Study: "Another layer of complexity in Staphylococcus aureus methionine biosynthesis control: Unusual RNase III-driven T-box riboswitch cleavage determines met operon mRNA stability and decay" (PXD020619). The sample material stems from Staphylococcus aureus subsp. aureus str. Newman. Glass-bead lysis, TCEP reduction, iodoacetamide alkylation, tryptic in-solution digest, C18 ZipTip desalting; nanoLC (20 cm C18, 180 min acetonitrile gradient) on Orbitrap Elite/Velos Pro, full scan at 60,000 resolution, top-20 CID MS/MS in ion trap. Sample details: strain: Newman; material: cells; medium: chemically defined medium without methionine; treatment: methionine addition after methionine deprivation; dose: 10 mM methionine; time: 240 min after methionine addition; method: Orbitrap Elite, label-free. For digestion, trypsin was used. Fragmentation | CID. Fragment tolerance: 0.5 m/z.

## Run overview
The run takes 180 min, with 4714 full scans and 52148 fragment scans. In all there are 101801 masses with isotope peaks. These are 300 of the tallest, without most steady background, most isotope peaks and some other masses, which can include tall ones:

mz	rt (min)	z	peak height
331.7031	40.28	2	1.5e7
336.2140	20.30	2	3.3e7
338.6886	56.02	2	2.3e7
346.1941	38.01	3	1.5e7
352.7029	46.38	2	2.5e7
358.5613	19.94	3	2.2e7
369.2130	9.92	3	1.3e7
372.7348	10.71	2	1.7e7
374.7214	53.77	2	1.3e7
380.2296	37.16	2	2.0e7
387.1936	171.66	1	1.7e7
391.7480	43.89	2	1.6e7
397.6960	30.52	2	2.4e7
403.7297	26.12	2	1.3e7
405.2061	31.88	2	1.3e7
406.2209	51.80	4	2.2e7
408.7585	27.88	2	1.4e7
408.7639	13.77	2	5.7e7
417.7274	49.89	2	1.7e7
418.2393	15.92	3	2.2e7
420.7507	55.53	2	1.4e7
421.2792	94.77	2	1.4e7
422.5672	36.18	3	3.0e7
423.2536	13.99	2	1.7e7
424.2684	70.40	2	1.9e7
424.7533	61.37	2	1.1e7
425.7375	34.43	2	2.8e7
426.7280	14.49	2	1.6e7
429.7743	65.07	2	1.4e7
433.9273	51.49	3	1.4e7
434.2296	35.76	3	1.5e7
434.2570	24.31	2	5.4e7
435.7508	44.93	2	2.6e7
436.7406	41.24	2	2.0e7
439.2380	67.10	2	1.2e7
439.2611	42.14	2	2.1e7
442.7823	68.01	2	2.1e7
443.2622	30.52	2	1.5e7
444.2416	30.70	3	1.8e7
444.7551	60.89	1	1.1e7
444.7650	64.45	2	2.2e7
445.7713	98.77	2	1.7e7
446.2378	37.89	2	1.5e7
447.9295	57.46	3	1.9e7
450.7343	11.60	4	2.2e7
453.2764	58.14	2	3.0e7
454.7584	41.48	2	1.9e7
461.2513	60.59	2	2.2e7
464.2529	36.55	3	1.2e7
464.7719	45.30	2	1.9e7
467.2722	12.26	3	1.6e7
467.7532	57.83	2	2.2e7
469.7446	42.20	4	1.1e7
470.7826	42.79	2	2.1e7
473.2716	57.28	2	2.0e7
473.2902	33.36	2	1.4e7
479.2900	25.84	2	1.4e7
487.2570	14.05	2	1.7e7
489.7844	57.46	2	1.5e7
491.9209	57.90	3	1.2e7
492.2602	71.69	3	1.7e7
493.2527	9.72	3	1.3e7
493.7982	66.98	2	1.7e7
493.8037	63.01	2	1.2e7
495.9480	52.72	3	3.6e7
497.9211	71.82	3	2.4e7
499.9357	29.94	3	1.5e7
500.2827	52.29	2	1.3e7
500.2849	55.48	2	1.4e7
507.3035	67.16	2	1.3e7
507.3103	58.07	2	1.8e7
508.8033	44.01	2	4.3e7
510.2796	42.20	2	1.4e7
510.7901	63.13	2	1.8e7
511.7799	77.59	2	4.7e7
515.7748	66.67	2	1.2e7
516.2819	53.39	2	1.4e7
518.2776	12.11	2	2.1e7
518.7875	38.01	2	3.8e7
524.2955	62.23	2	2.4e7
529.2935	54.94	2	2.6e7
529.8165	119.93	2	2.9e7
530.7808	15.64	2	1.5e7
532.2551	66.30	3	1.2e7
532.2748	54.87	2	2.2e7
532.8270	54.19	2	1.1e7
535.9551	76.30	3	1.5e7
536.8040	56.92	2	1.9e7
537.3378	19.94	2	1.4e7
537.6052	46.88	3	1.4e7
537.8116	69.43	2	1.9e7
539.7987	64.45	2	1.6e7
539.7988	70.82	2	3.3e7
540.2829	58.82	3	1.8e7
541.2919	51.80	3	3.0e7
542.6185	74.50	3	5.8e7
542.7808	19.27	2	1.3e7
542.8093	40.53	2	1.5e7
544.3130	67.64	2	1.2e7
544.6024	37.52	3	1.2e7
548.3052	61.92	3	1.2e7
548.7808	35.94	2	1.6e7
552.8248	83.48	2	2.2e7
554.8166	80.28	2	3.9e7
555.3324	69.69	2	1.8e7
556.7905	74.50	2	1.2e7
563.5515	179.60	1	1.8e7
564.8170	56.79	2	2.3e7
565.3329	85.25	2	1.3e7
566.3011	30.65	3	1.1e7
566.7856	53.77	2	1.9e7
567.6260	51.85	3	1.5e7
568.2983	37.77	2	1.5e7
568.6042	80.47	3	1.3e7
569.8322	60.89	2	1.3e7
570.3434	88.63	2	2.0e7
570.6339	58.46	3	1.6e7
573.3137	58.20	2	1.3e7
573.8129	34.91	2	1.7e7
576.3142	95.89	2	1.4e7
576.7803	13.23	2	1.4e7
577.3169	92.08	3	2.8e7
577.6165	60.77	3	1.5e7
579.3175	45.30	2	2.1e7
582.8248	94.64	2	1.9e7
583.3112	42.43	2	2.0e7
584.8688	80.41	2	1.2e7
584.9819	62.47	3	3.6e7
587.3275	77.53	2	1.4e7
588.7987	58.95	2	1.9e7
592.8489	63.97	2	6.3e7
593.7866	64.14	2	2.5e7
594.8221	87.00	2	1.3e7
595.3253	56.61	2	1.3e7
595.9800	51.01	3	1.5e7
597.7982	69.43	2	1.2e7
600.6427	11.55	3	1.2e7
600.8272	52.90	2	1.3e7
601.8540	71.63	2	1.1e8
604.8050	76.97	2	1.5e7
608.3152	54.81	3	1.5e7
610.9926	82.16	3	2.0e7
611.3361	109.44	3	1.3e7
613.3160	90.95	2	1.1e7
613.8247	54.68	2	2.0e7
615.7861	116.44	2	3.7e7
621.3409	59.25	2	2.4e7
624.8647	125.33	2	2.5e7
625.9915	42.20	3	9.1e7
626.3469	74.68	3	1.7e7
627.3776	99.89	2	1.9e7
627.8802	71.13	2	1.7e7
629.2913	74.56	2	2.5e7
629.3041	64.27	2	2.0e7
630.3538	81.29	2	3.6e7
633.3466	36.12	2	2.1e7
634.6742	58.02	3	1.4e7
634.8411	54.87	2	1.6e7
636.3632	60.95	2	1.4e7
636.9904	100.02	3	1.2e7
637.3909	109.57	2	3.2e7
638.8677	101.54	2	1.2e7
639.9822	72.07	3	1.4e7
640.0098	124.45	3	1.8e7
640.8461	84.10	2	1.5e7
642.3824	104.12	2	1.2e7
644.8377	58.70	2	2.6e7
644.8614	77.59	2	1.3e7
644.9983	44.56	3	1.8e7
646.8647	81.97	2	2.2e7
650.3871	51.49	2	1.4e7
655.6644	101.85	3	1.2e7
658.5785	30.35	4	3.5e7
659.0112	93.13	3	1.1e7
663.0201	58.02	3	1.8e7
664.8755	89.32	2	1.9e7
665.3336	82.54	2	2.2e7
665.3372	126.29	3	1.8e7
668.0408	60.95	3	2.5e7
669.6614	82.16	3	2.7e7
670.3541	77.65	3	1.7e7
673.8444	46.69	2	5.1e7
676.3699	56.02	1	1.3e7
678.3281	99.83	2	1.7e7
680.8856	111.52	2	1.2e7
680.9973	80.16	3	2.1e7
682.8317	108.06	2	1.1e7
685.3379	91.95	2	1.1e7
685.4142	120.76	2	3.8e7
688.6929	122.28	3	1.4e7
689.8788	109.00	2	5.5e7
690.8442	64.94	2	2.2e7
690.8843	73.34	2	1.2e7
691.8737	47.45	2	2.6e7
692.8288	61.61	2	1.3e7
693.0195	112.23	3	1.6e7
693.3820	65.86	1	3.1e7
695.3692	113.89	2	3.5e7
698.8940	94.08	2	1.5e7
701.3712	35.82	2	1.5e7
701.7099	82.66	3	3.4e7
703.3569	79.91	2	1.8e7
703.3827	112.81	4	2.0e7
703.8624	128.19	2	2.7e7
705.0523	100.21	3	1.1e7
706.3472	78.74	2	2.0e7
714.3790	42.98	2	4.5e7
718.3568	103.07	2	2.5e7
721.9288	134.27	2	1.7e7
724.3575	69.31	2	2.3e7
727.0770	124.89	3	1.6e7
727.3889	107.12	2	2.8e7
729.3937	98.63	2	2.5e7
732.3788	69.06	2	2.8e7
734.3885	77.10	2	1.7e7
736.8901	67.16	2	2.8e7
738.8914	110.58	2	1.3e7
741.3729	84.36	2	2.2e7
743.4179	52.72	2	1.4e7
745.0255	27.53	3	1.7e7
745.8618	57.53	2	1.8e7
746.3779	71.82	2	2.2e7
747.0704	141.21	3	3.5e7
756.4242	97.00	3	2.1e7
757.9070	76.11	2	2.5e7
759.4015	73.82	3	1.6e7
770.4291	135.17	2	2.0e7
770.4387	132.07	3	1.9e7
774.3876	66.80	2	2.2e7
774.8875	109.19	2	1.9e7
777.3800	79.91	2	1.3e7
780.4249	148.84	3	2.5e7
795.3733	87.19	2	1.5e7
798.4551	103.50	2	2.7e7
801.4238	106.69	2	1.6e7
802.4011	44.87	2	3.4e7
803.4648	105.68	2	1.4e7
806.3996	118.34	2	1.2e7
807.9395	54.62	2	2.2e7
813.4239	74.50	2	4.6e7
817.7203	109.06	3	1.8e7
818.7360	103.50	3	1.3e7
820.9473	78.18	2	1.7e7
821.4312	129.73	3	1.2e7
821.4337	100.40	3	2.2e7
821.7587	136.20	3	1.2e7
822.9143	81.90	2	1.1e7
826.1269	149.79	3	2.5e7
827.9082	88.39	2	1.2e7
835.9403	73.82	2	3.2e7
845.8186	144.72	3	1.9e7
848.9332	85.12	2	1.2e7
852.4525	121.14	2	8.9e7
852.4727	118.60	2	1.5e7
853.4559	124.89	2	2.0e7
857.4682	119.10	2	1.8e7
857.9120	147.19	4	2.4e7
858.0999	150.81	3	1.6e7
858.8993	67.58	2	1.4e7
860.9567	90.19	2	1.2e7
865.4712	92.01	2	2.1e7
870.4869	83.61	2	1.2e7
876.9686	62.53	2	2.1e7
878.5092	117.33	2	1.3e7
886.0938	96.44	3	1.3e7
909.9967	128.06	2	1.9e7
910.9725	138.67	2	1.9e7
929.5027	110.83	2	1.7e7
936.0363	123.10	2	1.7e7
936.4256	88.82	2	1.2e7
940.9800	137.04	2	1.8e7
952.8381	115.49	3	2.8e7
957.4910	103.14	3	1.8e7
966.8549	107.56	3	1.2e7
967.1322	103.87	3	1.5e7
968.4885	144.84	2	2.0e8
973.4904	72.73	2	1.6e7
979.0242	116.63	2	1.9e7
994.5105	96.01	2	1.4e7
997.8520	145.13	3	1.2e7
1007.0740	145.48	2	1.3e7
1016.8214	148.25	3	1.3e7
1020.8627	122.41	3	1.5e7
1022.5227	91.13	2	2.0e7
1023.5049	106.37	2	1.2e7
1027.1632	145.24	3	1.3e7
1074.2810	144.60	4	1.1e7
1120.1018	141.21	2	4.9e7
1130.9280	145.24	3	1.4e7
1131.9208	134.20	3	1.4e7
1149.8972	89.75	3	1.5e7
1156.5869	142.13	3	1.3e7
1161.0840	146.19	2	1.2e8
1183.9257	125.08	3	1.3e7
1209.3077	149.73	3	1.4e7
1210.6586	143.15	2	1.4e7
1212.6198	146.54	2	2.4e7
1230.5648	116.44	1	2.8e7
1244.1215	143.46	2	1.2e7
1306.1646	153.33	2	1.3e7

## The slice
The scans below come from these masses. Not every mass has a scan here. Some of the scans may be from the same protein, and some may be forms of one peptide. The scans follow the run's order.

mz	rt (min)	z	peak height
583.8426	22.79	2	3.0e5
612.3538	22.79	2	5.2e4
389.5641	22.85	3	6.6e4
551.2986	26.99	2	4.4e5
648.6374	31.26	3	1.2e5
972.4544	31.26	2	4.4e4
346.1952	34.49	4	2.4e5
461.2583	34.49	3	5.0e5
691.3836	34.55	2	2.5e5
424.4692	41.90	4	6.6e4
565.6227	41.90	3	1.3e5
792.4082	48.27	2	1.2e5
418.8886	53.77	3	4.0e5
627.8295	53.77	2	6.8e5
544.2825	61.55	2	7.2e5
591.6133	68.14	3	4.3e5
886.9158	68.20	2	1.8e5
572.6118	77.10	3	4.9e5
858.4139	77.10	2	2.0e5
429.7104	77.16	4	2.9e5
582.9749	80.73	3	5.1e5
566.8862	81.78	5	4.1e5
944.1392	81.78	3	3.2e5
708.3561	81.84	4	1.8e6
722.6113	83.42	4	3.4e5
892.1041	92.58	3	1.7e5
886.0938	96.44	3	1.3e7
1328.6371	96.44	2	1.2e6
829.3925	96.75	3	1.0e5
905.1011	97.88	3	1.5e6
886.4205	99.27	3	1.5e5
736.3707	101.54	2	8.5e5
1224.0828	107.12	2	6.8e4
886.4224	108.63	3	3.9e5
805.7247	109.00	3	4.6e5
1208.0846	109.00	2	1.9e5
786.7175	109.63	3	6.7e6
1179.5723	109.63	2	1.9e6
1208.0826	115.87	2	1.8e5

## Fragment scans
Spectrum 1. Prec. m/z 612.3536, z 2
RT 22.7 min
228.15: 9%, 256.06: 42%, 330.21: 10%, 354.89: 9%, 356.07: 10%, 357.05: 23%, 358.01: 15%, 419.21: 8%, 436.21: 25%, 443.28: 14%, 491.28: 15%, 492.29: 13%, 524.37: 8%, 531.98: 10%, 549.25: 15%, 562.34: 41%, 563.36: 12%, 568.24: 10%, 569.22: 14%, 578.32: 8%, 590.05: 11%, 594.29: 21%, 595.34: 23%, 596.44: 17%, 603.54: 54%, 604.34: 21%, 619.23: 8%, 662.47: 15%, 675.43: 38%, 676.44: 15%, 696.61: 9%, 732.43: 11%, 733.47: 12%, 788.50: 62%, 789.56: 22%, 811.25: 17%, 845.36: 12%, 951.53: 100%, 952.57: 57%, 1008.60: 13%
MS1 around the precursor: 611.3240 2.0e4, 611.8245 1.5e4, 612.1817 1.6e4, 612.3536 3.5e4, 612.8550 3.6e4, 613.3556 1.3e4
Candidates, best first:
- (+57.02)-SKYLIATTAAK (weak)
- SK(+57.02)YLIATTAAK (very weak)
These differ only in where the modification sits.
From: DNA-directed RNA polymerase subunit omega (rpoZ, P66725), if the peptide is right
Assignments for the first candidate: 491.28 y5; 562.34 y6; 675.43 y7; 788.50 y8; 951.53 y9; 436.21 b3; 549.25 b4; 662.47 b5; 733.47 b6; 256.06 b2-NH3; 419.21 b3-NH3; 603.54 prec-H2O++; 563.36 y6 13C; 676.44 y7 13C; 789.56 y8 13C; 952.57 y9 13C

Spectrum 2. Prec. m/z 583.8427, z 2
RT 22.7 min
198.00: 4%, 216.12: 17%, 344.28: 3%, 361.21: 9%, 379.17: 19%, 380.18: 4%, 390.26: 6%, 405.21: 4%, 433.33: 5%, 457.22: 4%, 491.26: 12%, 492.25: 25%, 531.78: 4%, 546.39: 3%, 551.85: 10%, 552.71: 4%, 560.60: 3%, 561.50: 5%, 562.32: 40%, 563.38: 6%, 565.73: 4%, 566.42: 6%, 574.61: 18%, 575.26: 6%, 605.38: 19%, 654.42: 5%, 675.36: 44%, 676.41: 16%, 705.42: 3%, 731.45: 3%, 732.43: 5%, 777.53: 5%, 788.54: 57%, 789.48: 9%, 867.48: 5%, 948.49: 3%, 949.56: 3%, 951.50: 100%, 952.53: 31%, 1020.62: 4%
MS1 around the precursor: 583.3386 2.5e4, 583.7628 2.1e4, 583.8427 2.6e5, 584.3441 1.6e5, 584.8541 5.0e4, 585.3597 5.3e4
Candidates, best first:
- SKYLIATTAAK (very strong)
From: DNA-directed RNA polymerase subunit omega (rpoZ, P66725)
Assignments: 390.26 y4; 491.26 y5; 562.32 y6; 675.36 y7; 788.54 y8; 951.50 y9; 216.12 b2; 379.17 b3; 492.25 b4; 605.38 b5; 676.41 b6; 777.53 b7; 949.56 b9; 1020.62 b10; 198.00 b2-H2O; 361.21 b3-H2O; 574.61 prec-H2O++; 380.18 b3 13C; 563.38 y6 13C; 789.48 y8 13C; 952.53 y9 13C

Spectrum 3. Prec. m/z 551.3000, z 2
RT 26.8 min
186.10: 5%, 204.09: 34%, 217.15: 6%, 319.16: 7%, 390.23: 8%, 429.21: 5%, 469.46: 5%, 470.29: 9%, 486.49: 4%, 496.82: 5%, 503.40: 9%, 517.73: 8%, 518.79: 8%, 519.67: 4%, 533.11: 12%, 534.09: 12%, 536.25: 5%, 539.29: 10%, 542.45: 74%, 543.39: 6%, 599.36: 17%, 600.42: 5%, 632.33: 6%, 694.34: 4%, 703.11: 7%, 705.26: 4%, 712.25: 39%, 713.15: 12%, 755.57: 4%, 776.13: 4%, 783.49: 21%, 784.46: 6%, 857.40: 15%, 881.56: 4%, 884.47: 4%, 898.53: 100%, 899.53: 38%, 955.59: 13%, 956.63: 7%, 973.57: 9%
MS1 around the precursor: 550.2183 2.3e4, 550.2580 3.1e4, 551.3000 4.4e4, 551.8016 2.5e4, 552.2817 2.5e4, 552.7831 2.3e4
Candidates, best first:
- RALEEIADGK (very strong)
From: DNA-directed RNA polymerase subunit omega (rpoZ, P66725)
Assignments: 204.09 y2; 319.16 y3; 390.23 y4; 503.40 y5; 632.33 y6; 470.29 b4; 599.36 b5; 712.25 b6; 783.49 b7; 898.53 b8; 955.59 b9; 186.10 y2-H2O; 857.40 y8-NH3; 694.34 b6-H2O; 881.56 b8-NH3; 755.57 a7; 542.45 prec-H2O++; 600.42 b5 13C; 713.15 b6 13C; 784.46 b7 13C; 899.53 b8 13C; 956.63 b9 13C

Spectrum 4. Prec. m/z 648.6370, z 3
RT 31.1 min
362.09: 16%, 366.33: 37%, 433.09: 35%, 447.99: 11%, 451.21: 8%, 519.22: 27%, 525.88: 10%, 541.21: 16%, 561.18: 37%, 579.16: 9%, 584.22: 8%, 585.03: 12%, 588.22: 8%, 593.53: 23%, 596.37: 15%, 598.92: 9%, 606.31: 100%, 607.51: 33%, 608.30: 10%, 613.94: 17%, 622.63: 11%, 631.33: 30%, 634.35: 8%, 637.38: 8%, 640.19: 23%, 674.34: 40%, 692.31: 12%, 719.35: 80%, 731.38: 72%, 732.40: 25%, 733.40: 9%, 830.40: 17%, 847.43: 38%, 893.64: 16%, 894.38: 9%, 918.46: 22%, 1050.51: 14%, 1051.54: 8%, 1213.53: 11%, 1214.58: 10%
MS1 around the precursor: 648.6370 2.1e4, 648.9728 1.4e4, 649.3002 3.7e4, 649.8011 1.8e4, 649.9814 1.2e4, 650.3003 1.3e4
Candidates, best first:
- ASYENKIDEYPSSQGQK (strong)
From: Uncharacterized protein (NWMN_1736, A0A0H3K974)
Assignments: 634.35 y6; 731.38 y7; 366.33 y7++; 894.38 y8; 447.99 y8++; 893.64 y15++; 451.21 b4; 1050.51 b9; 525.88 b9++; 1213.53 b10; 433.09 b4-H2O; 732.40 y7 13C; 1051.54 b9 13C; 1214.58 b10 13C

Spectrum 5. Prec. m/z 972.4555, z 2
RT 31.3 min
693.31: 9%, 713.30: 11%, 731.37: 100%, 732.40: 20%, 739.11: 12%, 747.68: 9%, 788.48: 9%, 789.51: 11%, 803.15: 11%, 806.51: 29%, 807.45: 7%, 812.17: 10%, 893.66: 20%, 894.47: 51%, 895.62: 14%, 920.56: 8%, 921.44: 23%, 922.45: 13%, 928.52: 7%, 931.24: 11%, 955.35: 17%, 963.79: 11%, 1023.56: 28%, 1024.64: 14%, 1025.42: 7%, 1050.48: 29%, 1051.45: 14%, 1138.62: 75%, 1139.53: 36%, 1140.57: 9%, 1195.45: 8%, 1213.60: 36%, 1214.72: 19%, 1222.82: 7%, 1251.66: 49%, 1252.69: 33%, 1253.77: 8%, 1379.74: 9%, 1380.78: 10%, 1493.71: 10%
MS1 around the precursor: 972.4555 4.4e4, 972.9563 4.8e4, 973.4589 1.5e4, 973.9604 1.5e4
Same neutral mass as scan 4, in a different charge state and at about the same time. Recurring here: scan 4's b9, b10, y7, y8 and y15++.
Candidates, best first:
- ASYENKIDEYPSSQGQK (very strong)
From: Uncharacterized protein (NWMN_1736, A0A0H3K974)
Assignments: 731.37 y7; 894.47 y8; 1023.56 y9; 1138.62 y10; 1251.66 y11; 1379.74 y12; 1493.71 y13; 747.68 y13++; 812.17 y14++; 893.66 y15++; 693.31 b6; 806.51 b7; 921.44 b8; 1050.48 b9; 1213.60 b10; 788.48 b7-H2O; 789.51 b7-NH3; 963.79 prec-H2O++; 732.40 y7 13C; 807.45 b7 13C; 895.62 y8 13C; 922.45 b8 13C; 1024.64 y9 13C; 1051.45 b9 13C; 1139.53 y10 13C; 1214.72 b10 13C; 1252.69 y11 13C

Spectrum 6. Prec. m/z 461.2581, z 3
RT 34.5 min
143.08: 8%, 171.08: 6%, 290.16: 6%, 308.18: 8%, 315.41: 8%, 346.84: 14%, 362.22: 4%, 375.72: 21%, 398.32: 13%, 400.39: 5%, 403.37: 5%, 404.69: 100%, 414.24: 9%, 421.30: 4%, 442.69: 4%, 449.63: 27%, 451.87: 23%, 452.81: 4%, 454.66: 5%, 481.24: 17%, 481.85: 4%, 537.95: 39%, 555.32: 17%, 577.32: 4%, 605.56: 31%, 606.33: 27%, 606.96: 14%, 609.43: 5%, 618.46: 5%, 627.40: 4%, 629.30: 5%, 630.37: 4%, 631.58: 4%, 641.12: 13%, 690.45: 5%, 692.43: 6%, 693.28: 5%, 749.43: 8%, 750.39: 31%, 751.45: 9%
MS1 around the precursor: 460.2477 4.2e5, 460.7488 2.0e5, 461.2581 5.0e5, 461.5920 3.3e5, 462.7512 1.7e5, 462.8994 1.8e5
Candidates, best first:
- GIHIGVLHGTYSK (very strong)
From: Uncharacterized protein (NWMN_1736, A0A0H3K974)
Assignments: 555.32 y5; 692.43 y6; 346.84 y6++; 537.95 y10++; 404.69 y11+++; 171.08 b2; 308.18 b3; 421.30 b4; 577.32 b6; 690.45 b7; 414.24 b8++; 618.46 b12++; 290.16 b3-H2O; 143.08 a2; 481.24 y9++ or y4-NH3

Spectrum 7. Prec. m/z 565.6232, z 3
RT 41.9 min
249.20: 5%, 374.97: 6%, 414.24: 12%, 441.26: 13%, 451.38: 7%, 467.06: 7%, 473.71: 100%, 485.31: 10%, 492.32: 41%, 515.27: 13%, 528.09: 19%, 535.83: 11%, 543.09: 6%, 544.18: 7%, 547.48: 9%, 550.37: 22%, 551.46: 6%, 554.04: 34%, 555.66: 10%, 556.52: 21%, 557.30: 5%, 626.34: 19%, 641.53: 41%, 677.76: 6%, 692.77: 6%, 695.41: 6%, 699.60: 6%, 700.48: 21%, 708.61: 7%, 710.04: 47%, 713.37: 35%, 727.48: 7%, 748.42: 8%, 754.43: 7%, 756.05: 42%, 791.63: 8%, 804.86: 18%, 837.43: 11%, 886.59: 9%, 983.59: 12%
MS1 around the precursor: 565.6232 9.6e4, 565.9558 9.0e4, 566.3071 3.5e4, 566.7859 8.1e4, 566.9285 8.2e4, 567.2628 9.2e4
Candidates, best first:
- LYHYWALGHIHER (very strong)
From: Uncharacterized protein (NWMN_1736, A0A0H3K974)
Assignments: 441.26 y3; 554.04 y4; 748.42 y6; 374.97 y6++; 467.06 y8++; 641.53 y10++; 710.04 y11++; 473.71 y11+++; 791.63 y12++; 528.09 y12+++; 414.24 b3; 249.20 a2

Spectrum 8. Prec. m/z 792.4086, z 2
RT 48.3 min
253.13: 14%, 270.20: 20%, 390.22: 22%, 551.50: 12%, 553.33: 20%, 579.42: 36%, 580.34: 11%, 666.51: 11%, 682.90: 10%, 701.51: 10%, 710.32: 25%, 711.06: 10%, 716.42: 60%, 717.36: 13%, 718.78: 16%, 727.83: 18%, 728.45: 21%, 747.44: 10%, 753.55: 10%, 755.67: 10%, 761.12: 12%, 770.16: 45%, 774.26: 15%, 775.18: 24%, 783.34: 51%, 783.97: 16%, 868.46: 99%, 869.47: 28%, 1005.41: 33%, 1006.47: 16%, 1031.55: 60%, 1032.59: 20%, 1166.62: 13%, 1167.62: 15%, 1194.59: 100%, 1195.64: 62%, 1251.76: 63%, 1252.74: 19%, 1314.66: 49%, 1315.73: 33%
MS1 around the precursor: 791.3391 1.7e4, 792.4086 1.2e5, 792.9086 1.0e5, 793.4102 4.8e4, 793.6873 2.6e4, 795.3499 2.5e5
Candidates, best first:
- IRPVISSDYYGK(+57.02)E (moderate)
From: DNA-directed RNA polymerase subunit omega (rpoZ, P66725), if the peptide is right
Assignments: 390.22 y3; 553.33 y4; 716.42 y5; 1005.41 y8; 1314.66 y11; 270.20 b2; 579.42 b5; 666.51 b6; 753.55 b7; 868.46 b8; 1031.55 b9; 1194.59 b10; 1251.76 b11; 253.13 b2-NH3; 551.50 a5; 1166.62 a10; 783.34 prec-H2O++; 580.34 b5 13C; 717.36 y5 13C; 869.47 b8 13C; 1006.47 y8 13C; 1032.59 b9 13C; 1195.64 b10 13C; 1252.74 b11 13C; 1315.73 y11 13C

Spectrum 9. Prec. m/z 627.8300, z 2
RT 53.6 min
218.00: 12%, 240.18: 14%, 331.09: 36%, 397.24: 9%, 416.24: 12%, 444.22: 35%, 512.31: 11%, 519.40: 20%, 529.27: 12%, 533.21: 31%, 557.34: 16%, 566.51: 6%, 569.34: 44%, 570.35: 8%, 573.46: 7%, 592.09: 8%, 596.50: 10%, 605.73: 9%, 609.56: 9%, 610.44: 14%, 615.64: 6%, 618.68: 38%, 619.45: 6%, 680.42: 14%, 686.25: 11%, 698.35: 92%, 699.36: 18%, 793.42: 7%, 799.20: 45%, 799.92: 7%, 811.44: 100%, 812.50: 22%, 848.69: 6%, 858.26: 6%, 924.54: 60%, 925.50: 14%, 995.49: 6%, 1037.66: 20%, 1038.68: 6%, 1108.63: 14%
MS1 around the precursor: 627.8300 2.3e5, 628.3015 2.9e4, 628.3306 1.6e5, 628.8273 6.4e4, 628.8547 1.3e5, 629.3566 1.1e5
Candidates, best first:
- GC(+57.02)LLIEGDHLK (very strong)
From: Uncharacterized protein (NWMN_1736, A0A0H3K974)
Assignments: 397.24 y3; 512.31 y4; 569.34 y5; 698.35 y6; 811.44 y7; 924.54 y8; 1037.66 y9; 519.40 y9++; 218.00 b2; 331.09 b3; 444.22 b4; 557.34 b5; 686.25 b6; 995.49 b9; 1108.63 b10; 680.42 y6-H2O; 793.42 y7-H2O; 416.24 a4; 618.68 prec-H2O++; 570.35 y5 13C; 699.36 y6 13C; 812.50 y7 13C; 925.50 y8 13C; 1038.68 y9 13C

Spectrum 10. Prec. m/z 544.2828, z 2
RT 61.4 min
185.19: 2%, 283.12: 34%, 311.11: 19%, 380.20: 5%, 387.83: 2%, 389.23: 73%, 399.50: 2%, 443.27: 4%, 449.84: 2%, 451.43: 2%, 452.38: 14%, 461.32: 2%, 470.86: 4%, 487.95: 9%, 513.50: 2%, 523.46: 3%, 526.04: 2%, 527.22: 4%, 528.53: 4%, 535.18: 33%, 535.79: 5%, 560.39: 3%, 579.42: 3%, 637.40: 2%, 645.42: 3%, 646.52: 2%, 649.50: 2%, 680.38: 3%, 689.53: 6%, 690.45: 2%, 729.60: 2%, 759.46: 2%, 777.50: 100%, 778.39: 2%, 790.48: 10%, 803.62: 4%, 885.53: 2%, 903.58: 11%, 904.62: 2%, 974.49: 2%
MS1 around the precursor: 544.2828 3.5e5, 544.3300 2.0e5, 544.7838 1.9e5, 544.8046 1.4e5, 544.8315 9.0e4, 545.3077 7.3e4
Candidates, best first:
- FYPTQYIR (very strong)
From: Uncharacterized protein (NWMN_1736, A0A0H3K974)
Assignments: 579.42 y4; 680.38 y5; 777.50 y6; 389.23 y6++; 470.86 y7++; 311.11 b2; 637.40 b5; 759.46 y6-H2O; 283.12 a2; 535.18 prec-H2O++; 778.39 y6 13C

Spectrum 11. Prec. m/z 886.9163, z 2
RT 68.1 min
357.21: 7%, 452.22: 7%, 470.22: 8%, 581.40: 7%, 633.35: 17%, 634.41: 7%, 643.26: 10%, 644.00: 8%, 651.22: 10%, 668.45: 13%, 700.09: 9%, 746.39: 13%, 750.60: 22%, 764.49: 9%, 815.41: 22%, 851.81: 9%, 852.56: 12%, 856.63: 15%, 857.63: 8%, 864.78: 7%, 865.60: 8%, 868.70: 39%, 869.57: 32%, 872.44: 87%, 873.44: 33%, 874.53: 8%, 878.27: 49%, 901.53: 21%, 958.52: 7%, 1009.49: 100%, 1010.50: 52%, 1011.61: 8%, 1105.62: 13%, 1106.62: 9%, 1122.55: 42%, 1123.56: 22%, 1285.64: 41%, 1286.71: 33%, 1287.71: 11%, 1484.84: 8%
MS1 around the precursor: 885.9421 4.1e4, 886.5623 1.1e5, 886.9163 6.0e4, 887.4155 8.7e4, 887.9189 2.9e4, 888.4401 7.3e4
Candidates, best first:
- SGETIYIHGFSYENR (very strong)
From: Uncharacterized protein (NWMN_1736, A0A0H3K974)
Assignments: 581.40 y4; 668.45 y5; 815.41 y6; 872.44 y7; 1009.49 y8; 1122.55 y9; 1285.64 y10; 643.26 y10++; 700.09 y11++; 750.60 y12++; 651.22 b6; 764.49 b7; 901.53 b8; 958.52 b9; 1105.62 b10; 1484.84 b13; 357.21 b4-H2O; 470.22 b5-H2O; 633.35 b6-H2O; 746.39 b7-H2O; 878.27 prec-H2O++; 634.41 b6-H2O 13C; 873.44 y7 13C; 1010.50 y8 13C; 1106.62 b10 13C; 1123.56 y9 13C; 1286.71 y10 13C

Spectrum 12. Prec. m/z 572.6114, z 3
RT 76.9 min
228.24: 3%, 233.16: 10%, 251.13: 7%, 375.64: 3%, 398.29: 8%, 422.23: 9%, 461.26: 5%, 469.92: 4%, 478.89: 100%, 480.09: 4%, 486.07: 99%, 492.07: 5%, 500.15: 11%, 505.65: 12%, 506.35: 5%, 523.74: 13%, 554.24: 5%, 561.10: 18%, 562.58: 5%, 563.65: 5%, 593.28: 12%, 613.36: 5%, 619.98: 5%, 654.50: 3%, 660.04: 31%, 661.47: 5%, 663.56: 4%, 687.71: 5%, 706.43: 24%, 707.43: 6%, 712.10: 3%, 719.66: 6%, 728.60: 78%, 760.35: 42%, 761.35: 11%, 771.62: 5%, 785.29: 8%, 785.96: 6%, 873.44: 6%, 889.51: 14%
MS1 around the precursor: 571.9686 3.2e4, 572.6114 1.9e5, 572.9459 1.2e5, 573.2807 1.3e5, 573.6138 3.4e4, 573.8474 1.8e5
Candidates, best first:
- FIHC(+57.02)SDLHLDSPFK (very strong)
From: Uncharacterized protein (NWMN_1736, A0A0H3K974)
Assignments: 593.28 y5; 706.43 y6; 422.23 y7++; 478.89 y8++; 660.04 y11++; 728.60 y12++; 486.07 y12+++; 523.74 y13+++; 398.29 b3; 760.35 b6; 873.44 b7; 505.65 b8++; 619.98 b10++; 663.56 b11++; 712.10 b12++; 461.26 y4-NH3; 233.16 a2; 707.43 y6 13C; 761.35 b6 13C

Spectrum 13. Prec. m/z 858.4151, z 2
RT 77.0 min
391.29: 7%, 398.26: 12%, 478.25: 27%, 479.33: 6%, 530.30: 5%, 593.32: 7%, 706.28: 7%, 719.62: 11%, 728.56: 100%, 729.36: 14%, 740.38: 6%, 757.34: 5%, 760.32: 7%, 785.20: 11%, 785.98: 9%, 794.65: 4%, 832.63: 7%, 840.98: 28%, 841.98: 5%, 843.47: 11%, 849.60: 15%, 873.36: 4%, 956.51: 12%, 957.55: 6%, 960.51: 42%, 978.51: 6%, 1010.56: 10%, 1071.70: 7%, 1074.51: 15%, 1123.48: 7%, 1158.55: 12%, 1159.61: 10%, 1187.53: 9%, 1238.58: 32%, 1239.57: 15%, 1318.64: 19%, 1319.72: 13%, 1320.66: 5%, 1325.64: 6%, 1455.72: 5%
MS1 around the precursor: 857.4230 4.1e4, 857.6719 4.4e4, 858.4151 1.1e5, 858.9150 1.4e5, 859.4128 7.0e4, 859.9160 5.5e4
Same neutral mass as scan 12, at another charge and at about the same time. The peaks in common include that scan's b3, b6, b7, y5, y6 and y12++.
Candidates, best first:
- FIHC(+57.02)SDLHLDSPFK (very strong)
From: Uncharacterized protein (NWMN_1736, A0A0H3K974)
Assignments: 391.29 y3; 478.25 y4; 593.32 y5; 706.28 y6; 843.47 y7; 956.51 y8; 1071.70 y9; 1158.55 y10; 1318.64 y11; 1455.72 y12; 728.56 y12++; 785.20 y13++; 398.26 b3; 760.32 b6; 873.36 b7; 1010.56 b8; 1123.48 b9; 1238.58 b10; 1325.64 b11; 719.62 y12-H2O++; 530.30 a4; 849.60 prec-H2O++; 479.33 y4 13C; 957.55 y8 13C; 1159.61 y10 13C; 1239.57 b10 13C; 1319.72 y11 13C

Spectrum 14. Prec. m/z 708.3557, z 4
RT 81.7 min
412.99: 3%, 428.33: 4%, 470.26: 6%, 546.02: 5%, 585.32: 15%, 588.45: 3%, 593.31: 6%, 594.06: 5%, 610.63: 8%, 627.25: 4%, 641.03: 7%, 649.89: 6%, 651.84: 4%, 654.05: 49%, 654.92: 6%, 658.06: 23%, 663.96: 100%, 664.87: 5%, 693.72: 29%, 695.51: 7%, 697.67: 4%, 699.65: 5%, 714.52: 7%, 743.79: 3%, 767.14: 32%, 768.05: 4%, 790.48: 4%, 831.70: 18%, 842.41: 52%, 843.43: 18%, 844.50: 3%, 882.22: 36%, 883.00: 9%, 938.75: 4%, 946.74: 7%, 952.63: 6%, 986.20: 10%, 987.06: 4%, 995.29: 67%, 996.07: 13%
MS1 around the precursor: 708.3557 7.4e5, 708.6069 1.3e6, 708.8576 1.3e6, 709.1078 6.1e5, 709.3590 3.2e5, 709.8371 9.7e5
Candidates, best first:
- AREIDEQPETELLSEYHSFKPVGR (very strong)
From: DNA-directed RNA polymerase subunit omega (rpoZ, P66725)
Assignments: 428.33 y4; 790.48 y7; 610.63 y10++; 654.05 y11++; 767.14 y13++; 831.70 y14++; 882.22 y15++; 946.74 y16++; 995.29 y17++; 663.96 y17+++; 585.32 b5; 714.52 b6; 842.41 b7; 649.89 b11++; 952.63 b16++; 986.20 y17-H2O++; 658.06 y17-H2O+++ or y17-NH3+++; 843.43 b7 13C

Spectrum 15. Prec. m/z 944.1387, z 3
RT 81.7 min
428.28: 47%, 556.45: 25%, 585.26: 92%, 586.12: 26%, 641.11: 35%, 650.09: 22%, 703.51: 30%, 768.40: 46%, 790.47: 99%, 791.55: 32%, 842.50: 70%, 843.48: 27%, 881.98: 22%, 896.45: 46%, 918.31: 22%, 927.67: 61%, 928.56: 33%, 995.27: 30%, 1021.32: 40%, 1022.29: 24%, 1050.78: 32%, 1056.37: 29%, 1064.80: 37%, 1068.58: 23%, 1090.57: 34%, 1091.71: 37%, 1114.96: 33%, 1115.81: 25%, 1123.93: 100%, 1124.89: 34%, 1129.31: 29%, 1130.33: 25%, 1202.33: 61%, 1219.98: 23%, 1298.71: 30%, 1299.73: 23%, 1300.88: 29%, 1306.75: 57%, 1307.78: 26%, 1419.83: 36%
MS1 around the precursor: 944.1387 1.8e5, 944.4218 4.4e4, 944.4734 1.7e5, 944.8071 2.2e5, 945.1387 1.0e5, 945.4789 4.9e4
The same neutral mass as scan 14, in a different charge state and at about the same time. Recurring here: scan 14's b7, b11++, y4, y7, y15++ and y17++.
Candidates, best first:
- AREIDEQPETELLSEYHSFKPVGR (very strong)
From: DNA-directed RNA polymerase subunit omega (rpoZ, P66725)
Assignments: 428.28 y4; 556.45 y5; 703.51 y6; 790.47 y7; 927.67 y8; 1090.57 y9; 1219.98 y10; 1306.75 y11; 1419.83 y12; 881.98 y15++; 995.27 y17++; 1123.93 y19++; 842.50 b7; 1068.58 b9; 1298.71 b11; 650.09 b11++; 1021.32 b17++; 1064.80 b18++; 1202.33 b20++; 1129.31 b19-H2O++; 585.26 b5 or b10++; 791.55 y7 13C; 843.48 b7 13C; 928.56 y8 13C; 1299.73 b11 13C; 1307.78 y11 13C

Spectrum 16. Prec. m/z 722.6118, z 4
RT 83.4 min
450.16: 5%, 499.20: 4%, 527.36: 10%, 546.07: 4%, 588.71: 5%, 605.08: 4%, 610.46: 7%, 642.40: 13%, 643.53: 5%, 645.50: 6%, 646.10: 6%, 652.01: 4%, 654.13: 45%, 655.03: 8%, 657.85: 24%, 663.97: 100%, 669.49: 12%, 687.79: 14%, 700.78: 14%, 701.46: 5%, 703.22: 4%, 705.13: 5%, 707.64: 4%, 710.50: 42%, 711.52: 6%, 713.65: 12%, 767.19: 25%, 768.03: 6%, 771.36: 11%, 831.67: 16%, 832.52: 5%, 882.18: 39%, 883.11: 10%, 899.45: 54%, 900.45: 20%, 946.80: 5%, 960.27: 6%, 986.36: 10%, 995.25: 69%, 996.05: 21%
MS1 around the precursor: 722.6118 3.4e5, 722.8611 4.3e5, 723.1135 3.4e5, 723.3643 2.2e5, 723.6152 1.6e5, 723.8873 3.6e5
Relative to scan 14, the neutral mass is about 57.02 Da heavier. The peaks in common include scan 14's y10++, y11++, y13++, y14++, y15++, y17++ and y17+++. Shifted by that mass: that scan's b5 to 642.40, b6 to 771.36.
Candidates, best first:
- (+57.02)-AREIDEQPETELLSEYHSFKPVGR (weak)
- ARE(+57.02)IDEQPETELLSEYHSFKPVGR (very weak)
- AREID(+57.02)EQPETELLSEYHSFKPVGR (very weak)
These differ only in where the modification sits.
From: DNA-directed RNA polymerase subunit omega (rpoZ, P66725), if the peptide is right
Assignments for the first candidate: 610.46 y10++; 654.13 y11++; 710.50 y12++; 767.19 y13++; 831.67 y14++; 882.18 y15++; 995.25 y17++; 663.97 y17+++; 527.36 b4; 642.40 b5; 771.36 b6; 899.45 b7 or b15++; 643.53 b5 13C

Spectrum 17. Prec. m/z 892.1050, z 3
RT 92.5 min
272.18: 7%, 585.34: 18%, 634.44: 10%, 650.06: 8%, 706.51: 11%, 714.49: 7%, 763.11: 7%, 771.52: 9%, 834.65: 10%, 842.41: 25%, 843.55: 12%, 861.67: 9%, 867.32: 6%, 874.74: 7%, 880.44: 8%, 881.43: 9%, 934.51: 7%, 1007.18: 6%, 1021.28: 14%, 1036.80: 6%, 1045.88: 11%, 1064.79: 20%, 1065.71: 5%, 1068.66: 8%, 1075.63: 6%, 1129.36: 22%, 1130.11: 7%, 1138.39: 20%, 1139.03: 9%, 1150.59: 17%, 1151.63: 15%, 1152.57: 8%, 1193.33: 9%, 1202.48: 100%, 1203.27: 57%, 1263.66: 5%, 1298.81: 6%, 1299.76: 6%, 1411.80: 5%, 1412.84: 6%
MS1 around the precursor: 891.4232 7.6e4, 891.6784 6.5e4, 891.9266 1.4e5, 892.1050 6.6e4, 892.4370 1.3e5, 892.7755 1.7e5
Relative to scan 14, the neutral mass is about 156.10 Da lighter. The peaks in common include scan 14's b5, b6, b7 and b11++. Moved by the same mass: that scan's y4 to 272.18 (y3 here), y7 to 634.44 (y6 here).
Candidates, best first:
- AREIDEQPETELLSEYHSFKPVG (very strong)
From: DNA-directed RNA polymerase subunit omega (rpoZ, P66725)
Assignments: 272.18 y3; 634.44 y6; 771.52 y7; 934.51 y8; 1150.59 y10; 1263.66 y11; 1045.88 y18++; 585.34 b5; 714.49 b6; 842.41 b7; 1068.66 b9; 1298.81 b11; 650.06 b11++; 1411.80 b12; 706.51 b12++; 763.11 b13++; 1021.28 b17++; 1064.79 b18++; 1138.39 b19++; 1202.48 b20++; 867.32 b22+++; 1129.36 b19-H2O++; 1193.33 b20-H2O++; 843.55 b7 13C; 1151.63 y10 13C; 1299.76 b11 13C

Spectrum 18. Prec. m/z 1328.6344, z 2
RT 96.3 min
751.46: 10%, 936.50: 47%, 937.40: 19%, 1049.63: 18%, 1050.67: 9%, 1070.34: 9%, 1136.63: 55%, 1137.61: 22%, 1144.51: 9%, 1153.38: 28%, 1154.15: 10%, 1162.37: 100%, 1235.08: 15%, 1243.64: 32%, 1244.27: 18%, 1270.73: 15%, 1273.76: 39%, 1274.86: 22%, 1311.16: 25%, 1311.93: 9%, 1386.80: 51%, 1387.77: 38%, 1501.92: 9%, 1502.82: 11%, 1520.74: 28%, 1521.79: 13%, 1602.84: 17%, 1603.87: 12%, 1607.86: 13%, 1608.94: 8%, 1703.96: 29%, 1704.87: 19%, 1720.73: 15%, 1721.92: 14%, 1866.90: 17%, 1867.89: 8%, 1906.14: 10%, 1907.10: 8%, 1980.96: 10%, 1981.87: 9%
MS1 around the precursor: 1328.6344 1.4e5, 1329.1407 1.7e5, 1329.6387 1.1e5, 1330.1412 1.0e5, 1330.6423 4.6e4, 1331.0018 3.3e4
Candidates, best first:
- GIYPSSANYTTDLHSLGQYVQEGR (very strong)
From: Glucose-6-phosphate isomerase (pgi, A6QFH3)
Assignments: 751.46 y6; 936.50 y8; 1049.63 y9; 1136.63 y10; 1273.76 y11; 1386.80 y12; 1501.92 y13; 1602.84 y14; 1703.96 y15; 1866.90 y16; 1980.96 y17; 1070.34 y19++; 1162.37 y21++; 1243.64 y22++; 1270.73 b12; 1520.74 b14; 1607.86 b15; 1502.82 b14-H2O; 937.40 y8 13C; 1050.67 y9 13C; 1274.86 y11 13C; 1387.77 y12 13C; 1521.79 b14 13C; 1603.87 y14 13C; 1608.94 b15 13C; 1704.87 y15 13C; 1867.89 y16 13C; 1981.87 y17 13C

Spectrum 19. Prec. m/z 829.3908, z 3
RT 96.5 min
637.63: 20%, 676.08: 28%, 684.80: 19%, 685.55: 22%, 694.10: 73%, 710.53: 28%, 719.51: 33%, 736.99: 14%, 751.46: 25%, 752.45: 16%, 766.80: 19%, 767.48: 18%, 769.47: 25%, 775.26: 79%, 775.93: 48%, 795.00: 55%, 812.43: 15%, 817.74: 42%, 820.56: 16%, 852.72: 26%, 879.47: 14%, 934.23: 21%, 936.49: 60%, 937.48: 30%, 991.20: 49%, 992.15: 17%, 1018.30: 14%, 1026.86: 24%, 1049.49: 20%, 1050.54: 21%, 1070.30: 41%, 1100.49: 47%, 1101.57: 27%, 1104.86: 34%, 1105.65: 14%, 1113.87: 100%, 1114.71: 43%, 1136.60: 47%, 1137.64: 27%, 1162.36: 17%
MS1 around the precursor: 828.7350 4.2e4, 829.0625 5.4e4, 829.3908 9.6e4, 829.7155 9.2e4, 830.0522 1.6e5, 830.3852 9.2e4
Relative to scan 18, this peptide measures about 170.10 Da lighter. The peaks in common include that scan's y8, y9, y10, y19++ and y21++. Shifted by that mass: scan 18's b12 to 1100.49 (b10 here).
Candidates, best first:
- YPSSANYTTDLHSLGQYVQEGR (very strong)
From: Glucose-6-phosphate isomerase (pgi, A6QFH3)
Assignments: 879.47 y7; 936.49 y8; 1049.49 y9; 1136.60 y10; 637.63 y11++; 694.10 y12++; 852.72 y15++; 934.23 y16++; 991.20 y17++; 1026.86 y18++; 1070.30 y19++; 1113.87 y20++; 1162.36 y21++; 775.26 y21+++; 1100.49 b10; 676.08 b12++; 719.51 b13++; 775.93 b14++; 710.53 b13-H2O++; 684.80 y18+++ or y12-H2O++; 751.46 y6 or y13++; 937.48 y8 13C; 1101.57 b10 13C; 1137.64 y10 13C

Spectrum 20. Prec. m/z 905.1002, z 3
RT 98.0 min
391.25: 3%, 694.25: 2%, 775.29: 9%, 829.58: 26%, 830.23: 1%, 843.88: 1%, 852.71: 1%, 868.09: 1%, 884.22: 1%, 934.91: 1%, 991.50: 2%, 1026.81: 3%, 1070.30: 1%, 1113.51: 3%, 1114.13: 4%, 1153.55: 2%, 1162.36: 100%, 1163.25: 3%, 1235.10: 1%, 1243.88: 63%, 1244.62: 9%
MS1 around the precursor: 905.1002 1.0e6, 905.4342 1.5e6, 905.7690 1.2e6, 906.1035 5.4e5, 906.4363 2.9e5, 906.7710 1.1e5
Candidates, best first:
- (+57.02)-GIYPSSANYTTDLHSLGQYVQEGR (very weak)
From: Glucose-6-phosphate isomerase (pgi, A6QFH3), if the peptide is right
Assignments: 1026.81 y18++; 1162.36 y21++; 775.29 y21+++; 1243.88 y22++; 391.25 b3; 829.58 y22+++ or b8-H2O

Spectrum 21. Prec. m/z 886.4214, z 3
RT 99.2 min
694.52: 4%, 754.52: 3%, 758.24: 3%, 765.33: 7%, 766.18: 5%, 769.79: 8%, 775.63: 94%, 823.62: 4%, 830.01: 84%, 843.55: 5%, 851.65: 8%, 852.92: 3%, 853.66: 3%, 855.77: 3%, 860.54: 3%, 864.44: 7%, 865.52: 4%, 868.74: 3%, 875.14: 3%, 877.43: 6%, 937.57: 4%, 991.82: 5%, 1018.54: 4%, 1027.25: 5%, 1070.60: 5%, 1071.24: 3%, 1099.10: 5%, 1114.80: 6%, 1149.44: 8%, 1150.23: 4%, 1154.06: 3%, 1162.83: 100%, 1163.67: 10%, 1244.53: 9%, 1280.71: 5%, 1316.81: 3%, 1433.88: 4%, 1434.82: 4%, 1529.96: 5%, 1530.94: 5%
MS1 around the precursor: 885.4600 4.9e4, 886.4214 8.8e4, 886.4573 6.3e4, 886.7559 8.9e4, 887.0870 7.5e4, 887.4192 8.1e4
Candidates, best first:
- GIYPSSANYTTDLHSLGQ(+0.98)YVQEGR (weak)
- GIYPSSANYTTDLHSLGQYVQ(+0.98)EGR (weak)
These differ only in where the modification sits.
From: Glucose-6-phosphate isomerase (pgi, A6QFH3), if the peptide is right
Assignments for the first candidate: 937.57 y8; 694.52 y12++; 852.92 y15++; 1070.60 y19++; 1162.83 y21++; 775.63 y21+++; 1244.53 y22++; 830.01 y22+++

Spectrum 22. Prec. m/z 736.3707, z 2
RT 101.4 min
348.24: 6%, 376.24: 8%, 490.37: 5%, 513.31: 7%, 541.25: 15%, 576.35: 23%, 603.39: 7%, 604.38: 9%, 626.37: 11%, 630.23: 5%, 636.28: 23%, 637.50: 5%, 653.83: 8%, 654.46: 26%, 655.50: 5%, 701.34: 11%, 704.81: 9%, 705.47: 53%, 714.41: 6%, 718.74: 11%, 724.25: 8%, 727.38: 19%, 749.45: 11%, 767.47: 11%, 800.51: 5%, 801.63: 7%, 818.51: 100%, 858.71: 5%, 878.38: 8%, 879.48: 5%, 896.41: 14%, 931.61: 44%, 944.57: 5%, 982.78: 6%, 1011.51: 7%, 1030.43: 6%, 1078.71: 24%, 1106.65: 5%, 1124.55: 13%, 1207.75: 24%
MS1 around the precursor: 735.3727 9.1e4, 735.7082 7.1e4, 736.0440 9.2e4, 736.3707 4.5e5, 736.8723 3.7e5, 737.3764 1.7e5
Candidates, best first:
- YTEFILEDLNSK (very strong)
From: Uncharacterized protein (NWMN_1736, A0A0H3K974)
Assignments: 348.24 y3; 576.35 y5; 705.47 y6; 818.51 y7; 931.61 y8; 1078.71 y9; 1207.75 y10; 604.38 y10++; 541.25 b4; 654.46 b5; 767.47 b6; 896.41 b7; 1011.51 b8; 1124.55 b9; 800.51 y7-H2O; 801.63 y7-NH3; 376.24 b3-H2O; 636.28 b5-H2O; 749.45 b6-H2O; 878.38 b7-H2O; 1106.65 b9-H2O; 513.31 a4; 626.37 a5; 727.38 prec-H2O++; 655.50 b5 13C; 879.48 b7-H2O 13C

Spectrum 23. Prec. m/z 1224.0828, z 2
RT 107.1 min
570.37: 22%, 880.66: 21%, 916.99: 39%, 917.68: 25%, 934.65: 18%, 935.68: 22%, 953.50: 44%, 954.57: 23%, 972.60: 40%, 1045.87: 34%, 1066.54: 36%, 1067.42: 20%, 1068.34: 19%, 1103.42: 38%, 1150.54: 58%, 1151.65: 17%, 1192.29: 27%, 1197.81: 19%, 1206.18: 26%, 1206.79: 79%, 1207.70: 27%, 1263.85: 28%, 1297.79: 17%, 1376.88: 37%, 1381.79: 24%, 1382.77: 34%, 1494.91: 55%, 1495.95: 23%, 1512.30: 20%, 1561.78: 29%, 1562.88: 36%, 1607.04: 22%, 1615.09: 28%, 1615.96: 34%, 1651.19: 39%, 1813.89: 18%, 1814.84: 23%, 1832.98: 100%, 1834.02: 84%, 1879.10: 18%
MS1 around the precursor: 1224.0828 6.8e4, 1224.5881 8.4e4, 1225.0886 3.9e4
Against scan 17, this peptide measures about 227.14 Da lighter. Recurring here: that scan's y8, y10, y11 and y18++.
Candidates, best first:
- EIDEQPETELLSEYHSFKPVG (strong)
From: DNA-directed RNA polymerase subunit omega (rpoZ, P66725)
Assignments: 934.65 y8; 1150.54 y10; 1263.85 y11; 1376.88 y12; 1607.04 y14; 1832.98 y16; 916.99 y16++; 1045.87 y18++; 1103.42 y19++; 1297.79 b11; 1813.89 b15; 1814.84 y16-H2O; 1151.65 y10 13C; 1834.02 y16 13C

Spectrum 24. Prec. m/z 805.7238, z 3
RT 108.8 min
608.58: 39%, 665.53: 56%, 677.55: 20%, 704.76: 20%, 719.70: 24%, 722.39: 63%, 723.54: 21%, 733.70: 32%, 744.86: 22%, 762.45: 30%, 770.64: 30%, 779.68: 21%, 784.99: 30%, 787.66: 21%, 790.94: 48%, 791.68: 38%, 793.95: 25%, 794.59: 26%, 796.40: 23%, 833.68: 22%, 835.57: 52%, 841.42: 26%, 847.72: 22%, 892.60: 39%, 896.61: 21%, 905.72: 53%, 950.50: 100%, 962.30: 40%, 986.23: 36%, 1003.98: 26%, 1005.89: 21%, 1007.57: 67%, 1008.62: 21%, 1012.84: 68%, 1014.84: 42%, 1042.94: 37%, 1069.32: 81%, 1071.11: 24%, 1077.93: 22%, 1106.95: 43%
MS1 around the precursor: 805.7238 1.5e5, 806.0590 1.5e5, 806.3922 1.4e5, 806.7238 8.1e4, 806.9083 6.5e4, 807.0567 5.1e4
Candidates, best first: none found

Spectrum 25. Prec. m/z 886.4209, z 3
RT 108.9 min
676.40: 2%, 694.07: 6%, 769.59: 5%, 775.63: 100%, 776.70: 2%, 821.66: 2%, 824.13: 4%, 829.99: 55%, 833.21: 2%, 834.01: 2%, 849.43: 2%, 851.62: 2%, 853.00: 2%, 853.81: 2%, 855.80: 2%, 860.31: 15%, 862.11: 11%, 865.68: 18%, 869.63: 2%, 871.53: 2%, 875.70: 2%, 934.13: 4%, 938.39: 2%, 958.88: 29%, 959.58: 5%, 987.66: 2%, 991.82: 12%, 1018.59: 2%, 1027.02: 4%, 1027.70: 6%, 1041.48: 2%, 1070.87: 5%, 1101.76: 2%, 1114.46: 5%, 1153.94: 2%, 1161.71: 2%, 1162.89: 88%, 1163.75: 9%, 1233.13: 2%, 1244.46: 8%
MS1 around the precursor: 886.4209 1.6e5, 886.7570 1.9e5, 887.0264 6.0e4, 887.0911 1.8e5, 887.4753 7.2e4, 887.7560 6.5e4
Candidates, best first:
- GIYPSSANYTTDLHSLGQ(+0.98)YVQEGR (very weak)
- GIYPSSANYTTDLHSLGQYVQ(+0.98)EGR (very weak)
- GIYPSSAN(+0.98)YTTDLHSLGQYVQEGR (very weak)
These differ only in where the modification sits.
From: Glucose-6-phosphate isomerase (pgi, A6QFH3)
Assignments for the first candidate: 853.00 y15++; 991.82 y17++; 1162.89 y21++; 775.63 y21+++; 829.99 y22+++

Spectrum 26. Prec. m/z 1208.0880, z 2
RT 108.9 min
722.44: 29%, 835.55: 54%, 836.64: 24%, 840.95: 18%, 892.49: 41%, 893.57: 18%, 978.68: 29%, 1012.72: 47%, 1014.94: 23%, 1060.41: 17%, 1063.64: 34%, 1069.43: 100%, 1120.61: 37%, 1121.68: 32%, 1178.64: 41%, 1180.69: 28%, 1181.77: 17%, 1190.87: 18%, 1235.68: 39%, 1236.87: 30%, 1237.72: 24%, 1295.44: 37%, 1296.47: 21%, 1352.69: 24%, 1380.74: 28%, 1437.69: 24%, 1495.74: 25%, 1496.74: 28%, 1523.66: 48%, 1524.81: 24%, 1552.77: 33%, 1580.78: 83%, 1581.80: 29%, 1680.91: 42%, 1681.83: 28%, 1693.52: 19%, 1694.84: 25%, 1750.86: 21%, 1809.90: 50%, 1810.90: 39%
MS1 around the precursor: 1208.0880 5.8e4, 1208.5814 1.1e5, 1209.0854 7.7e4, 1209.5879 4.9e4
Candidates, best first: unknown

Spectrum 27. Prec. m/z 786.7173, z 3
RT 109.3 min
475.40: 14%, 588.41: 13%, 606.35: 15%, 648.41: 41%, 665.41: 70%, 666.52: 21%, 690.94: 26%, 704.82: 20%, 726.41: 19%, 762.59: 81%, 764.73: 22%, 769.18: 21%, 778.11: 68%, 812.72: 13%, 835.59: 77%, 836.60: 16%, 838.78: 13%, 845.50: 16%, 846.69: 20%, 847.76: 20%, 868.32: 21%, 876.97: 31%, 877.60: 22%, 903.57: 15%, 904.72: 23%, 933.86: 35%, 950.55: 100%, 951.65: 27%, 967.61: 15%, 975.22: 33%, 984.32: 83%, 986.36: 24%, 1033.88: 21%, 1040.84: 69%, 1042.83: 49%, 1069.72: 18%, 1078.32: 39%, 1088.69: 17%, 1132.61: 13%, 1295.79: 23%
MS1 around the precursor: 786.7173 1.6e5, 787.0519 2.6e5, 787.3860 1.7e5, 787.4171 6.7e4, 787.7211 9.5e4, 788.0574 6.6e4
Candidates, best first:
- YDITIEKDSDDLDGLNYLAGK (very strong)
From: Glucose-6-phosphate isomerase (pgi, A6QFH3)
Assignments: 665.41 y6; 835.59 y8; 950.55 y9; 690.94 y13++; 812.72 y15++; 876.97 y16++; 933.86 y17++; 984.32 y18++; 1040.84 y19++; 606.35 b5; 1295.79 b11; 648.41 b11++; 704.82 b12++; 762.59 b13++; 904.72 b16++; 986.36 b17++; 1042.83 b18++; 1078.32 b19++; 588.41 b5-H2O; 845.50 b7-H2O; 666.52 y6 13C; 836.60 y8 13C; 951.65 y9 13C

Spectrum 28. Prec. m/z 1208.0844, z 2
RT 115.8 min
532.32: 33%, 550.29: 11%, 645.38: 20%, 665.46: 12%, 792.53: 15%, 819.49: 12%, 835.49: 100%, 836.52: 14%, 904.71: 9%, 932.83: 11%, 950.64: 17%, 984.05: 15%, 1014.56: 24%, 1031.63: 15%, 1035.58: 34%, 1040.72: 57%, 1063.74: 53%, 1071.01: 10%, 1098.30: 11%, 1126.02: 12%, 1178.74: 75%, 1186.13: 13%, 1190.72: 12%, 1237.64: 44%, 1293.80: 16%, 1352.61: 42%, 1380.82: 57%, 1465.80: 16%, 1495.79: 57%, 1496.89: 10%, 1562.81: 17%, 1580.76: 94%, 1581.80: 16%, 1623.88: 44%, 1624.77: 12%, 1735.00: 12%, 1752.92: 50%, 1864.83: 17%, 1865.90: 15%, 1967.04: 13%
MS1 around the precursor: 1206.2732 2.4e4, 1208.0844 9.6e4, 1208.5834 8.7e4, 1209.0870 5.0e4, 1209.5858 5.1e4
Relative to scan 27, the neutral mass is about 57.02 Da heavier. Shared peaks include that scan's y6, y8, y9, y18++ and y19++. Moved by the same mass, divided by the ion's charge: scan 27's b11 to 1352.61, b17++ to 1014.56, b18++ to 1071.01.
Candidates, best first:
- (+57.02)-YDITIEKDSDDLDGLNYLAGK (weak)
- YD(+57.02)ITIEKDSDDLDGLNYLAGK (very weak)
These differ only in where the modification sits.
From: Glucose-6-phosphate isomerase (pgi, A6QFH3), if the peptide is right
Assignments for the first candidate: 665.46 y6; 835.49 y8; 950.64 y9; 1063.74 y10; 1178.74 y11; 1293.80 y12; 1380.82 y13; 1495.79 y14; 1623.88 y15; 1752.92 y16; 1967.04 y18; 984.05 y18++; 1040.72 y19++; 1098.30 y20++; 550.29 b4; 792.53 b6; 1035.58 b8; 1237.64 b10; 1352.61 b11; 1465.80 b12; 1580.76 b13; 819.49 b14++; 1864.83 b16; 1014.56 b17++; 1071.01 b18++; 1735.00 y16-H2O; 1031.63 y19-H2O++; 645.38 b5-H2O; 1562.81 b13-H2O; 532.32 b4-H2O or y10++; 836.52 y8 13C; 1496.89 y14 13C; 1581.80 b13 13C; 1624.77 y15 13C

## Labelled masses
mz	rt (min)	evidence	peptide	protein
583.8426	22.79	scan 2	SKYLIATTAAK	rpoZ
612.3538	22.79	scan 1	(+57.02)-SKYLIATTAAK (only a guess)	rpoZ, if the peptide is right
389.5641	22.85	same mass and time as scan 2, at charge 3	SKYLIATTAAK	rpoZ
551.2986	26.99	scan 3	RALEEIADGK	rpoZ
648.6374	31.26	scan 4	ASYENKIDEYPSSQGQK	Uncharacterized protein (A0A0H3K974)
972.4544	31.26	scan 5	ASYENKIDEYPSSQGQK	Uncharacterized protein (A0A0H3K974)
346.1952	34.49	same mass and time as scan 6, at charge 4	GIHIGVLHGTYSK	Uncharacterized protein (A0A0H3K974)
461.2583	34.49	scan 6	GIHIGVLHGTYSK	Uncharacterized protein (A0A0H3K974)
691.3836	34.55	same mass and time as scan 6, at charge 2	GIHIGVLHGTYSK	Uncharacterized protein (A0A0H3K974)
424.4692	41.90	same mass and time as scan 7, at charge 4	LYHYWALGHIHER	Uncharacterized protein (A0A0H3K974)
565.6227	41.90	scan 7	LYHYWALGHIHER	Uncharacterized protein (A0A0H3K974)
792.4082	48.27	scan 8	IRPVISSDYYGK(+57.02)E (uncertain)	rpoZ, if the peptide is right
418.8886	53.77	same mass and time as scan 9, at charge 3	GC(+57.02)LLIEGDHLK	Uncharacterized protein (A0A0H3K974)
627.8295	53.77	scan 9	GC(+57.02)LLIEGDHLK	Uncharacterized protein (A0A0H3K974)
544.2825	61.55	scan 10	FYPTQYIR	Uncharacterized protein (A0A0H3K974)
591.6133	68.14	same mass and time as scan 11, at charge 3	SGETIYIHGFSYENR	Uncharacterized protein (A0A0H3K974)
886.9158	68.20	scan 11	SGETIYIHGFSYENR	Uncharacterized protein (A0A0H3K974)
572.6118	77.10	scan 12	FIHC(+57.02)SDLHLDSPFK	Uncharacterized protein (A0A0H3K974)
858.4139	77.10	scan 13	FIHC(+57.02)SDLHLDSPFK	Uncharacterized protein (A0A0H3K974)
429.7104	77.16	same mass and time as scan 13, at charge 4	FIHC(+57.02)SDLHLDSPFK	Uncharacterized protein (A0A0H3K974)
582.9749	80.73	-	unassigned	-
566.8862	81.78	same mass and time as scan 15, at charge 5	AREIDEQPETELLSEYHSFKPVGR	rpoZ
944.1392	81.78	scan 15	AREIDEQPETELLSEYHSFKPVGR	rpoZ
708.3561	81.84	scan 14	AREIDEQPETELLSEYHSFKPVGR	rpoZ
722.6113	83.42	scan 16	(+57.02)-AREIDEQPETELLSEYHSFKPVGR (uncertain)	rpoZ, if the peptide is right
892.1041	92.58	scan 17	AREIDEQPETELLSEYHSFKPVG	rpoZ
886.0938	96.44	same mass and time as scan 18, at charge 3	GIYPSSANYTTDLHSLGQYVQEGR	pgi
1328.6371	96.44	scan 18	GIYPSSANYTTDLHSLGQYVQEGR	pgi
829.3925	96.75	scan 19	YPSSANYTTDLHSLGQYVQEGR	pgi
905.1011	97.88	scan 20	(+57.02)-GIYPSSANYTTDLHSLGQYVQEGR (only a guess)	pgi, if the peptide is right
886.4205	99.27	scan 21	GIYPSSANYTTDLHSLGQ(+0.98)YVQEGR (only a guess)	pgi, if the peptide is right
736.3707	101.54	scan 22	YTEFILEDLNSK	Uncharacterized protein (A0A0H3K974)
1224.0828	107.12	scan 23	EIDEQPETELLSEYHSFKPVG	rpoZ
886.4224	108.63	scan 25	GIYPSSANYTTDLHSLGQ(+0.98)YVQEGR (site uncertain)	pgi
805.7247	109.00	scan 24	unassigned	-
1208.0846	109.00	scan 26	unassigned	-
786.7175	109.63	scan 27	YDITIEKDSDDLDGLNYLAGK	pgi
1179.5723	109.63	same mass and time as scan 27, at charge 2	YDITIEKDSDDLDGLNYLAGK	pgi
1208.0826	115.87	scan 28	(+57.02)-YDITIEKDSDDLDGLNYLAGK (uncertain)	pgi, if the peptide is right

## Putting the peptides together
- Scans 2, 3, 14, 15, 17 and 23: 5 peptides of DNA-directed RNA polymerase subunit omega (rpoZ, P66725). These scans cover residues 15-25 and 27-59 of its 72 residues. Scans 1, 8 and 16 may belong here too.
- Scans 4, 5, 6, 7, 9, 10, 11, 12, 13 and 22: 8 peptides of Uncharacterized protein (NWMN_1736, A0A0H3K974). These scans cover residues 4-17, 125-169, 176-200, 227-237 and 242-249 of its 398 residues.
- Scans 18, 19, 25 and 27: 3 peptides of Glucose-6-phosphate isomerase (pgi, A6QFH3). These scans cover residues 293-316 and 331-351 of its 443 residues. Scans 20, 21 and 28 may belong here too.